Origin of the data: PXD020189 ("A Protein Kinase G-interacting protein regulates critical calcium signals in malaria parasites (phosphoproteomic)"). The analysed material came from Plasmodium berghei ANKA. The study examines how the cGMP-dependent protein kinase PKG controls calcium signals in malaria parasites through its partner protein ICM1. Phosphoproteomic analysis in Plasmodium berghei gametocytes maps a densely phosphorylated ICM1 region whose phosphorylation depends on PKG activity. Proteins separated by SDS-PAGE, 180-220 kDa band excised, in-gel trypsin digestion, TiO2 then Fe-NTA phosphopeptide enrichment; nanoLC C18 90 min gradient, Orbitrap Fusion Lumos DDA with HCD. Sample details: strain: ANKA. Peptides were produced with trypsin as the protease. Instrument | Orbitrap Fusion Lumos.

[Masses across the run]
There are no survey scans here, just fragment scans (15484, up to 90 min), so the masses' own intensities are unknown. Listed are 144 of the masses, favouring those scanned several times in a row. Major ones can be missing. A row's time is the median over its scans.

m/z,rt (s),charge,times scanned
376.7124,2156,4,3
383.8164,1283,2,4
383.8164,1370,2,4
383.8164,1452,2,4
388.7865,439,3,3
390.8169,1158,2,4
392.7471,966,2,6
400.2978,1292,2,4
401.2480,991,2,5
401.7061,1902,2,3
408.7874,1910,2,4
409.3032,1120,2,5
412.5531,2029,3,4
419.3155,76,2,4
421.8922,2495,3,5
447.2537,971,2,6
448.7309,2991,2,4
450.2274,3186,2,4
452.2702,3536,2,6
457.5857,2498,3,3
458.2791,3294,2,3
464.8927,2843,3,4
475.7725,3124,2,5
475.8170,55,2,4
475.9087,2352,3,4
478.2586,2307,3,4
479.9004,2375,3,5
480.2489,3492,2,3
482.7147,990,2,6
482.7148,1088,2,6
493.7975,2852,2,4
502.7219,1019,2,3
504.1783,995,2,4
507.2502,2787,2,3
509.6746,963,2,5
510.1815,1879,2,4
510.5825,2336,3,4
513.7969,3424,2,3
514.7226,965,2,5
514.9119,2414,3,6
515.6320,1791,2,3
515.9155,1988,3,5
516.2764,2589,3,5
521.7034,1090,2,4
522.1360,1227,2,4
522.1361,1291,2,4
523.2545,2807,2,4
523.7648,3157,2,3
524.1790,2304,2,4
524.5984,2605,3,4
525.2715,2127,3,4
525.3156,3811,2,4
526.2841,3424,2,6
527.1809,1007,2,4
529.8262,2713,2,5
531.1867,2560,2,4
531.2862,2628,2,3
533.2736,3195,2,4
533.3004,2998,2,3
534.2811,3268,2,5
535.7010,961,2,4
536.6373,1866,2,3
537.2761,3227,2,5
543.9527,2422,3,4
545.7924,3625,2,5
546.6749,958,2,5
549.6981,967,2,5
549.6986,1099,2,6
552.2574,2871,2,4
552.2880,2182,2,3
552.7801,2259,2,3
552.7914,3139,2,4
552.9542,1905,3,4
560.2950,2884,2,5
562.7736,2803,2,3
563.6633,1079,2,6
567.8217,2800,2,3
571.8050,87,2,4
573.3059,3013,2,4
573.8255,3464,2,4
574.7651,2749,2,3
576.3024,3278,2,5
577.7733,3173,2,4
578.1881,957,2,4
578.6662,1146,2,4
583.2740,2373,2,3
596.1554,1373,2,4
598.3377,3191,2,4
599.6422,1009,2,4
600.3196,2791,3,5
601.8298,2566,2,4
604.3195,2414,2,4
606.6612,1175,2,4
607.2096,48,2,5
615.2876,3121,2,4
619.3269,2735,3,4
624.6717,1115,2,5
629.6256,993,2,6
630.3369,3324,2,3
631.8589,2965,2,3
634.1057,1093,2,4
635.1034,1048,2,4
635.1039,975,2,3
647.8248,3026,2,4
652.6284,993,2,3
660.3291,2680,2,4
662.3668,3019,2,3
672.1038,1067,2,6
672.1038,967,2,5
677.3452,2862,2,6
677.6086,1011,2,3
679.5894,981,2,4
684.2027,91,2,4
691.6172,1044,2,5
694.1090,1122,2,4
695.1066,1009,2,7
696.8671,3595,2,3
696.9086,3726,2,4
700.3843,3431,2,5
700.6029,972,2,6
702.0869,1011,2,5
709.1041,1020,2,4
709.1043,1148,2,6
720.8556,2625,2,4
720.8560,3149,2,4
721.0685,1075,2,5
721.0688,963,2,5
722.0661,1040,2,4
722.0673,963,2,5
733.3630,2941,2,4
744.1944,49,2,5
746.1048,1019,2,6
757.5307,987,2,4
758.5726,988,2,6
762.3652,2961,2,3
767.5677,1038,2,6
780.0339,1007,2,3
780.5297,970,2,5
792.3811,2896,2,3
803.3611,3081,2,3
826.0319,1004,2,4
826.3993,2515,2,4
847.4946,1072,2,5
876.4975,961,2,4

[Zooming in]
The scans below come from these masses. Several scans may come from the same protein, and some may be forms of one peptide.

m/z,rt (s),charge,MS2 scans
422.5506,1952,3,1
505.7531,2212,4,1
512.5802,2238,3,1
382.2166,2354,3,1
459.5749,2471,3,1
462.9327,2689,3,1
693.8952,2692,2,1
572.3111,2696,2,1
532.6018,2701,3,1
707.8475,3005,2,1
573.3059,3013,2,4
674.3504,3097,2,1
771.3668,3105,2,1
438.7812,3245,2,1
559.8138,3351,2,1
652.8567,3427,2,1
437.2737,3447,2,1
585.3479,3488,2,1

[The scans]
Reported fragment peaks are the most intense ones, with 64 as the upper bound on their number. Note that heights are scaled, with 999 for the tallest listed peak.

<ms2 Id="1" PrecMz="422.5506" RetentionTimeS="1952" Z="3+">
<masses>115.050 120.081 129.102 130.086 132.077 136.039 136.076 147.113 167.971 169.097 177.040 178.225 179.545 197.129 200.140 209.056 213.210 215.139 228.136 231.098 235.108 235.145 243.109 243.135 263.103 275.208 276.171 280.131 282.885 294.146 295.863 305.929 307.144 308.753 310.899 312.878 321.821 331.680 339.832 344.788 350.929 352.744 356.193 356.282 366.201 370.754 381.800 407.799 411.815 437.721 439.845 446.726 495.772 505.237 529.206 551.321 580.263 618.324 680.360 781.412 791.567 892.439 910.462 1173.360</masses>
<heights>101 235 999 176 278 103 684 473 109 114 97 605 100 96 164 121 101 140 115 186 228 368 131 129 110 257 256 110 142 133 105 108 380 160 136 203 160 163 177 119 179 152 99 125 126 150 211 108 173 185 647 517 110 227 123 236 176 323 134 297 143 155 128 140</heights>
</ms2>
What it could be:
1) NQLETEEFKK, 0.99
From: Nuclear formin-like protein MISFIT (PBANKA_1038200, A0A509ANE6)
Ion assignments: 120.08 -> imm. F; 129.10 -> y1-H2O; 130.09 -> y1-NH3; 147.11 -> y1; 243.11 -> b2; 275.21 -> y2; 331.68 -> y5-H2O++; 356.19 -> b3; 446.73 -> y7-H2O++; 551.32 -> y4; 680.36 -> y5; 781.41 -> y6; 892.44 -> y7-H2O; 910.46 -> y7

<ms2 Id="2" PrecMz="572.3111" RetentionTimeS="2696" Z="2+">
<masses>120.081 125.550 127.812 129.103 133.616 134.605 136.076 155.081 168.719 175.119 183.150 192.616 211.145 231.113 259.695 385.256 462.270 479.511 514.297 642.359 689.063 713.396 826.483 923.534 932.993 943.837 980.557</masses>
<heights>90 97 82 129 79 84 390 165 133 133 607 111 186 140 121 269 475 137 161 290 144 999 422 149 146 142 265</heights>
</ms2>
What it could be:
1) YGPIAQEPIR, 0.99
From: Elongation factor Tu, putative (PBANKA_1361100, A0A509AYH5)
Ion assignments: 136.08 -> imm. Y; 155.08 -> int. GP; 175.12 -> y1; 183.15 -> int. PI-CO; 211.15 -> int. PI; 385.26 -> y3; 462.27 -> y8++; 514.30 -> y4; 642.36 -> y5; 713.40 -> y6; 826.48 -> y7; 923.53 -> y8; 980.56 -> y9

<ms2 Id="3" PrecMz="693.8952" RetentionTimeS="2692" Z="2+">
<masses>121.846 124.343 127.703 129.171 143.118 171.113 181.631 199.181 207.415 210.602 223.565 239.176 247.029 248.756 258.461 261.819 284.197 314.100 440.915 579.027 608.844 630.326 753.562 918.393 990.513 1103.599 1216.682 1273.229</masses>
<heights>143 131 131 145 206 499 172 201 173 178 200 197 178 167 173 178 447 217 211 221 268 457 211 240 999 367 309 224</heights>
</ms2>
What it could be:
1) AVLITLEKENEK, 0.90
From: Nuclear formin-like protein MISFIT (PBANKA_1038200, A0A509ANE6)
Ion assignments: 143.12 -> a2; 171.11 -> b2; 284.20 -> b3; 608.84 -> y10++; 990.51 -> y8; 1103.60 -> y9; 1216.68 -> y10

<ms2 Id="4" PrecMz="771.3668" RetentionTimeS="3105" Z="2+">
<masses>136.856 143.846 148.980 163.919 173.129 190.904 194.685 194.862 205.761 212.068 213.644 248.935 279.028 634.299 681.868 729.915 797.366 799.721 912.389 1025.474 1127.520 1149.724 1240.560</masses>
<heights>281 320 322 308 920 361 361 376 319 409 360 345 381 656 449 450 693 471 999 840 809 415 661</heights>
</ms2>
What it could be:
1) SLTNTIDYGC[+57.0215]EIR, 0.90
From: Nuclear formin-like protein MISFIT (PBANKA_1038200, A0A509ANE6)
Ion assignments: 173.13 -> a2; 634.30 -> y5; 797.37 -> y6; 912.39 -> y7; 1025.47 -> y8; 1240.56 -> y10

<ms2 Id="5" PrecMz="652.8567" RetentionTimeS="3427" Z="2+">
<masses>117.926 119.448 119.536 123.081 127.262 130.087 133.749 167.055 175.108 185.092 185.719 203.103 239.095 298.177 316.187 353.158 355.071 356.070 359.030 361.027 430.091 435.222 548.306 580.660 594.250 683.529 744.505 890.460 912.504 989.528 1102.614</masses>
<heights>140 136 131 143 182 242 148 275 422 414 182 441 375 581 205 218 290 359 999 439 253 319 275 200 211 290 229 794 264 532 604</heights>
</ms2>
What it could be:
1) TTLVDNLISSNK, 0.90
From: Elongation factor Tu, putative (PBANKA_1361100, A0A509AYH5)
Ion assignments: 130.09 -> y1-NH3; 175.11 -> a2; 185.09 -> b2-H2O; 203.10 -> b2; 298.18 -> b3-H2O; 316.19 -> b3; 435.22 -> y4; 548.31 -> y5; 890.46 -> y8; 989.53 -> y9; 1102.61 -> y10

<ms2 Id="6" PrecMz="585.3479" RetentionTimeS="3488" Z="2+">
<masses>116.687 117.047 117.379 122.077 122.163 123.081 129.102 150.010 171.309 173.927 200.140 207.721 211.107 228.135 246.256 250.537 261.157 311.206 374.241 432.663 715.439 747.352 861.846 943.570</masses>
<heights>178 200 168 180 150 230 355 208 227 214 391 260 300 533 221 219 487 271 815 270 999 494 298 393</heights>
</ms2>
What it could be:
1) LNNIDLIINK, 0.90
From: Nuclear formin-like protein MISFIT (PBANKA_1038200, A0A509ANE6)
Ion assignments: 129.10 -> y1-H2O; 200.14 -> a2; 211.11 -> b2-NH3; 228.14 -> b2; 261.16 -> y2; 374.24 -> y3; 715.44 -> y6

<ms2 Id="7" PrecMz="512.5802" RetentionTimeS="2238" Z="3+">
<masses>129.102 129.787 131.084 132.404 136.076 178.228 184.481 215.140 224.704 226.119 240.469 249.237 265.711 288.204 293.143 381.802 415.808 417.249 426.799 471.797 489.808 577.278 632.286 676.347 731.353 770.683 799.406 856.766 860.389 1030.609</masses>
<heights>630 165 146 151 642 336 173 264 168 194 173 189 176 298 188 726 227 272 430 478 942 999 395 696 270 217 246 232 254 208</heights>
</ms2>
What it could be:
1) GGNKPNYEVC[+57.0215]ELR, 0.90
From: Nuclear formin-like protein MISFIT (PBANKA_1038200, A0A509ANE6)
Ion assignments: 136.08 -> imm. Y; 288.20 -> y2; 417.25 -> y3; 577.28 -> y4; 676.35 -> y5; 731.35 -> b7; 860.39 -> b8

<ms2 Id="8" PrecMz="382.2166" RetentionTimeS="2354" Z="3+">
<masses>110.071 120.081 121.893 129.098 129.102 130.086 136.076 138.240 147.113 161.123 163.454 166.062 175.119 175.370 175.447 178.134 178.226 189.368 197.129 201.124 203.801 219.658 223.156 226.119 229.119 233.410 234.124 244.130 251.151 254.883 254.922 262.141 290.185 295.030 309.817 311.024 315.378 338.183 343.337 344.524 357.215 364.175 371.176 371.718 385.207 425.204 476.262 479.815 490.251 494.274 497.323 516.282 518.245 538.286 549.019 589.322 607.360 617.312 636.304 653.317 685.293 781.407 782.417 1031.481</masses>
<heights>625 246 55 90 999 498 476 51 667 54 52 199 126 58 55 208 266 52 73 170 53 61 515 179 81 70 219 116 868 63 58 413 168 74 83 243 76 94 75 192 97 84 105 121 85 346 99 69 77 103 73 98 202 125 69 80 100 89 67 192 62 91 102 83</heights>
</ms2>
What it could be:
1) LHIKDLYDK, 0.99
From: Nuclear formin-like protein MISFIT (PBANKA_1038200, A0A509ANE6)
Ion assignments: 110.07 -> imm. H; 129.10 -> y1-H2O; 130.09 -> y1-NH3; 136.08 -> imm. Y; 147.11 -> y1; 201.12 -> int. DL-CO; 223.16 -> a2; 229.12 -> int. DL; 244.13 -> y2-H2O; 251.15 -> b2; 262.14 -> y2; 344.52 -> y8+++; 357.22 -> int. IKD; 425.20 -> y3; 494.27 -> int. HIKD; 516.28 -> y8++; 538.29 -> y4; 607.36 -> b5; 653.32 -> y5; 781.41 -> y6

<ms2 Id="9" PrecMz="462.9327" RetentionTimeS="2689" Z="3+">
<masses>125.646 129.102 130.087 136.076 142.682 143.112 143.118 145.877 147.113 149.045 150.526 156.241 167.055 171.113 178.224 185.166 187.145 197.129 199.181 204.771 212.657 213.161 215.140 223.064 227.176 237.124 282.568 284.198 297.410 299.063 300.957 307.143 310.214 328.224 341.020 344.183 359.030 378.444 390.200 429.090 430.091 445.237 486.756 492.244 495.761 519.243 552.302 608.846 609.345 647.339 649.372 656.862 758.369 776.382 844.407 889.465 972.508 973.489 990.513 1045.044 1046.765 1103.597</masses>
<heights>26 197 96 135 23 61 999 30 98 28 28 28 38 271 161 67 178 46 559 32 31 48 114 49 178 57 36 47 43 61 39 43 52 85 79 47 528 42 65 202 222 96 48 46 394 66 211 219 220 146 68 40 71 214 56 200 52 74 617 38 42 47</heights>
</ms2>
The same neutral mass as scan 3, at another charge and at about the same time. Recurring here: scan 3's b2, b3, y8, y9 and y10++.
What it could be:
1) AVLITLEKENEK, 0.99
From: Nuclear formin-like protein MISFIT (PBANKA_1038200, A0A509ANE6)
Ion assignments: 129.10 -> y1-H2O; 130.09 -> y1-NH3; 143.12 -> a2; 147.11 -> y1; 171.11 -> b2; 185.17 -> int. VL-CO; 187.15 -> int. IT-CO; 197.13 -> int. IT-H2O; 199.18 -> int. LI-CO; 213.16 -> int. VL; 215.14 -> int. IT; 227.18 -> int. LI; 284.20 -> b3; 310.21 -> int. LIT-H2O; 328.22 -> int. LIT; 344.18 -> int. TLE; 390.20 -> y3; 445.24 -> y7++; 486.76 -> y8-H2O++; 495.76 -> y8++; 519.24 -> y4; 552.30 -> y9++; 608.85 -> y10++; 609.35 -> y10++ 13C; 647.34 -> y5; 649.37 -> y11-H2O++; 758.37 -> y6-H2O; 776.38 -> y6; 889.47 -> y7; 972.51 -> y8-H2O; 973.49 -> y8-NH3; 990.51 -> y8; 1103.60 -> y9

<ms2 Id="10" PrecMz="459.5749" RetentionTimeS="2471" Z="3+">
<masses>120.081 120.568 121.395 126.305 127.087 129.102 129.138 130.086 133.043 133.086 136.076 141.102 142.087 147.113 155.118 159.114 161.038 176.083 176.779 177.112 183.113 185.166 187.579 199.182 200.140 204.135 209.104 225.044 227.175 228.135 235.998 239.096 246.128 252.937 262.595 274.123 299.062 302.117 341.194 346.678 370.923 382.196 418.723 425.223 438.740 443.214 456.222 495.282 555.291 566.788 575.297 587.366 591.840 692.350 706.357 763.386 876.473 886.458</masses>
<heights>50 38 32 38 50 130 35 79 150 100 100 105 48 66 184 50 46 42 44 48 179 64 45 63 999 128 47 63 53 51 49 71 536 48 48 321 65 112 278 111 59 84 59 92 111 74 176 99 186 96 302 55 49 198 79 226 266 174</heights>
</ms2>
What it could be:
1) NIC[+57.0215]ILAHVDHGK, 0.99
From: Elongation factor Tu, putative (PBANKA_1361100, A0A509AYH5)
Ion assignments: 129.10 -> y1-H2O; 130.09 -> y1-NH3; 133.04 -> imm. C(cam); 147.11 -> y1; 199.18 -> int. IL-CO; 200.14 -> a2; 204.14 -> y2; 209.10 -> int. AH; 227.18 -> int. IL; 228.14 -> b2; 246.13 -> int. IC[+57.0215]-CO; 274.12 -> int. IC[+57.0215]; 341.19 -> y3; 346.68 -> y6++; 382.20 -> y7++; 438.74 -> y8++; 456.22 -> y4; 495.28 -> y9++; 555.29 -> y5; 566.79 -> y10-NH3++; 575.30 -> y10++; 692.35 -> y6; 763.39 -> y7; 876.47 -> y8

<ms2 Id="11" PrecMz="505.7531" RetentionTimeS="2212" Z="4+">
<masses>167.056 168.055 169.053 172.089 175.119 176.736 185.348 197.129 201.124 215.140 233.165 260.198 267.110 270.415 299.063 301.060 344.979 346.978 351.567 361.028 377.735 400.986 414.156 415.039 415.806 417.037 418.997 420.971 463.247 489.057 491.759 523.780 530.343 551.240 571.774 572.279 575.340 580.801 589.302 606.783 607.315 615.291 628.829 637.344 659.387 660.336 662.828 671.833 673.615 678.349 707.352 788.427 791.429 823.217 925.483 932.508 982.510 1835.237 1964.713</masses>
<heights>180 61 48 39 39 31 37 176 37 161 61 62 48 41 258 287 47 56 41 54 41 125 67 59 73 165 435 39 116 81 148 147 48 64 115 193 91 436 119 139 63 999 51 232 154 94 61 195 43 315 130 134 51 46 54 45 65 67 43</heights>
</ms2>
What it could be:
1) KLDYSAISC[+57.0215]GHEEINRK, 0.99
From: Nuclear formin-like protein MISFIT (PBANKA_1038200, A0A509ANE6)
Ion assignments: 201.12 -> int. IS; 267.11 -> int. HE; 463.25 -> y7++; 491.76 -> y8++; 530.34 -> y4; 571.77 -> y9++; 589.30 -> b5-H2O; 606.78 -> y10-NH3++; 607.32 -> b5; 615.29 -> y10++; 659.39 -> y5; 660.34 -> b6-H2O; 662.83 -> y11-H2O++; 671.83 -> y11++; 678.35 -> b6; 707.35 -> y12++; 788.43 -> y6; 791.43 -> b7; 925.48 -> y7; 982.51 -> y8

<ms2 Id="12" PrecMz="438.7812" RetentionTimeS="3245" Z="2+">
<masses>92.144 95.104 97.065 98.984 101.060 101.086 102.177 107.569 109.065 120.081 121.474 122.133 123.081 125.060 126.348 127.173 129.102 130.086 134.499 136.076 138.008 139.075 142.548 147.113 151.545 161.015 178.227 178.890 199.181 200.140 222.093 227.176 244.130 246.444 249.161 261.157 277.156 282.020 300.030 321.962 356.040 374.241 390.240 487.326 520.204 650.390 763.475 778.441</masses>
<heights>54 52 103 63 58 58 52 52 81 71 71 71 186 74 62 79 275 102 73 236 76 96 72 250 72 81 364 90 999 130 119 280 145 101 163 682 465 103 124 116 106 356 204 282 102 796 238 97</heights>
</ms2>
What it could be:
1) LLYLLNK, 0.60
2) ILYLINK, 0.20
3) IIYILNK, 0.10
Mass alone cannot separate the I and L versions.
From: Nuclear formin-like protein MISFIT (PBANKA_1038200, A0A509ANE6)
Ion assignments (first sequence): 129.10 -> y1-H2O; 130.09 -> y1-NH3; 136.08 -> imm. Y; 147.11 -> y1; 199.18 -> a2; 227.18 -> b2; 244.13 -> y2-NH3; 249.16 -> int. LY-CO; 261.16 -> y2; 277.16 -> int. LY; 374.24 -> y3; 390.24 -> b3; 487.33 -> y4; 650.39 -> y5; 763.48 -> y6

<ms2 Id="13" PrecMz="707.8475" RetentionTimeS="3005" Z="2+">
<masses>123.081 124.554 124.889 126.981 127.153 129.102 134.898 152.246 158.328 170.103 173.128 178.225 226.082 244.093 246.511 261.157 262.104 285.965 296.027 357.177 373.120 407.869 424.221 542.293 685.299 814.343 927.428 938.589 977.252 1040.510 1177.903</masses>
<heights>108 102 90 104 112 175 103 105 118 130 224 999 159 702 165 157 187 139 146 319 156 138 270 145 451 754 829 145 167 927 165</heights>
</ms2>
What it could be:
1) SSSILLEC[+57.0215]TYNK, 0.99
From: Elongation factor Tu, putative (PBANKA_1361100, A0A509AYH5)
Ion assignments: 129.10 -> y1-H2O; 244.09 -> b3-H2O; 261.16 -> y2; 262.10 -> b3; 357.18 -> b4-H2O; 424.22 -> y3; 685.30 -> y5; 814.34 -> y6; 927.43 -> y7; 1040.51 -> y8

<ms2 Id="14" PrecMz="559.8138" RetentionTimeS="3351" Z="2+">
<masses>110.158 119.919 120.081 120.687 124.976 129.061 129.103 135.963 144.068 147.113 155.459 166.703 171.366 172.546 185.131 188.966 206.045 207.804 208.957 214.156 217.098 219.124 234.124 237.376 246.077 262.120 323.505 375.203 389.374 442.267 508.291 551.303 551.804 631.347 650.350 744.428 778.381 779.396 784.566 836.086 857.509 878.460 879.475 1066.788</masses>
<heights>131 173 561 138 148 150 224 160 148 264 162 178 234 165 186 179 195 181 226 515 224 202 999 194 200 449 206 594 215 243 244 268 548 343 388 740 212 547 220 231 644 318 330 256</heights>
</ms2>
What it could be:
1) NFLIENIQK, 0.98
From: histidine--tRNA ligase (PBANKA_1308900, A0A509AP92)
Ion assignments: 120.08 -> imm. F; 129.10 -> y1-H2O; 147.11 -> y1; 234.12 -> a2; 262.12 -> b2; 375.20 -> b3; 551.30 -> precursor-NH3++; 631.35 -> y5; 744.43 -> y6; 857.51 -> y7

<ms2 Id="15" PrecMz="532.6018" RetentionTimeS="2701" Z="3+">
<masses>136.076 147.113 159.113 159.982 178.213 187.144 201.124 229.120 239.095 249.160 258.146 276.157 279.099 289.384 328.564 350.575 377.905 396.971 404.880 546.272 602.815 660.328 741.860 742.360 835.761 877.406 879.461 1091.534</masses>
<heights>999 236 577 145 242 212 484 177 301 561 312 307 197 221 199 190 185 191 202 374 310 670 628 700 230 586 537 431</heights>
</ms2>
What it could be:
1) IYDITITNRDDEK, 0.99
From: Elongation factor Tu, putative (PBANKA_1361100, A0A509AYH5)
Ion assignments: 136.08 -> imm. Y; 147.11 -> y1; 201.12 -> int. DI-CO; 229.12 -> int. DI; 249.16 -> a2; 258.15 -> y2-H2O; 276.16 -> y2; 279.10 -> int. YD; 546.27 -> y9++; 602.82 -> y10++; 660.33 -> y11++; 741.86 -> y12++; 742.36 -> y12++ 13C; 877.41 -> y7; 1091.53 -> y9

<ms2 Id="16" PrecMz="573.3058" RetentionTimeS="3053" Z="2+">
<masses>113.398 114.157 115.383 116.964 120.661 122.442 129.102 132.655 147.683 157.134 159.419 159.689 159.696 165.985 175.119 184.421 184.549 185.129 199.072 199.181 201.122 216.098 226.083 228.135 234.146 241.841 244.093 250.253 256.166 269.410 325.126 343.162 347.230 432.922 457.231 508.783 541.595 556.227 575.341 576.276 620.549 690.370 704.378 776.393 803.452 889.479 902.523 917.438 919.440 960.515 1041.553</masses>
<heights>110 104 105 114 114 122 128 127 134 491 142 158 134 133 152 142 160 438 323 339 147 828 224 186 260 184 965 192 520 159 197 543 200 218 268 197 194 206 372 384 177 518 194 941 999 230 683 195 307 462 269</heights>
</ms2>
What it could be:
1) NEVLDVEISK, 0.99
From: Nuclear formin-like protein MISFIT (PBANKA_1038200, A0A509ANE6)
Ion assignments: 129.10 -> y1-H2O; 216.10 -> a2; 226.08 -> b2-H2O; 234.15 -> y2; 244.09 -> b2; 343.16 -> b3; 347.23 -> y3; 457.23 -> int. EVLD; 575.34 -> y5; 690.37 -> y6; 803.45 -> y7; 902.52 -> y8

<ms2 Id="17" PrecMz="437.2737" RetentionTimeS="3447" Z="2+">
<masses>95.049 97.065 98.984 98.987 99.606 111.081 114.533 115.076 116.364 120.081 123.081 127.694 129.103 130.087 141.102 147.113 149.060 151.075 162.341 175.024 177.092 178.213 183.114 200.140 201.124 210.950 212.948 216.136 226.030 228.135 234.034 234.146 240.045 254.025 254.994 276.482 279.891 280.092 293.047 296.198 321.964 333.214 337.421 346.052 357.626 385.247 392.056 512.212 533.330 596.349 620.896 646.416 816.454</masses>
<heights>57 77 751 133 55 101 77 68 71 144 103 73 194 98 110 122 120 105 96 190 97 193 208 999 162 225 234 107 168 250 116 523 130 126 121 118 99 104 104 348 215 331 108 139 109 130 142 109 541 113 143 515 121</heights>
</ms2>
What it could be:
1) NLLSIVSK, 0.99
From: histidine--tRNA ligase (PBANKA_1308900, A0A509AP92)
Ion assignments: 129.10 -> y1-H2O; 130.09 -> y1-NH3; 147.11 -> y1; 200.14 -> a2; 216.14 -> y2-H2O; 228.14 -> b2; 234.15 -> y2; 333.21 -> y3; 533.33 -> y5; 646.42 -> y6

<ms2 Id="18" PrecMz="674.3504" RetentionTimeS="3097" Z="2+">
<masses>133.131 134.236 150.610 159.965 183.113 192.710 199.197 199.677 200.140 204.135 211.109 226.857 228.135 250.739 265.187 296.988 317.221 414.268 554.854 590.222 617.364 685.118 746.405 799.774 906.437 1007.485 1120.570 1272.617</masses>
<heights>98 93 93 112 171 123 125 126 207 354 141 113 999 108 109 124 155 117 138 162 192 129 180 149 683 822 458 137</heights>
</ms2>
What it could be:
1) LNLTC[+57.0215]ESNVLGK, 0.99
From: Elongation factor Tu, putative (PBANKA_1361100, A0A509AYH5)
Ion assignments: 200.14 -> a2; 204.14 -> y2; 211.11 -> b2-NH3; 228.14 -> b2; 317.22 -> y3; 617.36 -> y6; 746.41 -> y7; 906.44 -> y8; 1007.49 -> y9; 1120.57 -> y10

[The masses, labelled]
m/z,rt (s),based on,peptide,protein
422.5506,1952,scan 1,NQLETEEFKK,Nuclear formin-like protein MISFIT (A0A509ANE6)
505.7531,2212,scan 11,KLDYSAISC[+57.0215]GHEEINRK,Nuclear formin-like protein MISFIT (A0A509ANE6)
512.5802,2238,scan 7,GGNKPNYEVC[+57.0215]ELR,Nuclear formin-like protein MISFIT (A0A509ANE6)
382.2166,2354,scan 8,LHIKDLYDK,Nuclear formin-like protein MISFIT (A0A509ANE6)
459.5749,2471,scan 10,NIC[+57.0215]ILAHVDHGK,"Elongation factor Tu, putative (A0A509AYH5)"
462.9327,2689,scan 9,AVLITLEKENEK,Nuclear formin-like protein MISFIT (A0A509ANE6)
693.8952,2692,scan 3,AVLITLEKENEK,Nuclear formin-like protein MISFIT (A0A509ANE6)
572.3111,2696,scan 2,YGPIAQEPIR,"Elongation factor Tu, putative (A0A509AYH5)"
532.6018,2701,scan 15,IYDITITNRDDEK,"Elongation factor Tu, putative (A0A509AYH5)"
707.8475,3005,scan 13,SSSILLEC[+57.0215]TYNK,"Elongation factor Tu, putative (A0A509AYH5)"
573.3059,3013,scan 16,NEVLDVEISK,Nuclear formin-like protein MISFIT (A0A509ANE6)
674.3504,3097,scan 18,LNLTC[+57.0215]ESNVLGK,"Elongation factor Tu, putative (A0A509AYH5)"
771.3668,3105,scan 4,SLTNTIDYGC[+57.0215]EIR,Nuclear formin-like protein MISFIT (A0A509ANE6)
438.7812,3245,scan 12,LLYLLNK (I or L uncertain),Nuclear formin-like protein MISFIT (A0A509ANE6)
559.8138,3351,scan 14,NFLIENIQK,histidine--tRNA ligase (A0A509AP92)
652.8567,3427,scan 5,TTLVDNLISSNK,"Elongation factor Tu, putative (A0A509AYH5)"
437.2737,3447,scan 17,NLLSIVSK,histidine--tRNA ligase (A0A509AP92)
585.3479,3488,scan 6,LNNIDLIINK,Nuclear formin-like protein MISFIT (A0A509ANE6)

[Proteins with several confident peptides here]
- Scans 1, 3, 4, 6, 7, 8, 9, 11, 12 and 16: 9 peptides of Nuclear formin-like protein MISFIT (PBANKA_1038200, A0A509ANE6). These scans cover residues 2-13, 21-27, 450-459, 701-717, 1182-1191, 1271-1279, 1292-1301, 1475-1487 and 1550-1562 of its 1594 residues.
- Scans 2, 5, 10, 13, 15 and 18: 6 peptides of Elongation factor Tu, putative (PBANKA_1361100, A0A509AYH5). These scans cover residues 15-38, 66-77, 359-371, 1103-1112 and 1193-1204 of its 1325 residues.
- Scans 14 and 17: 2 peptides of histidine--tRNA ligase (PBANKA_1308900, A0A509AP92). These scans cover residues 190-198 and 366-373 of its 1068 residues.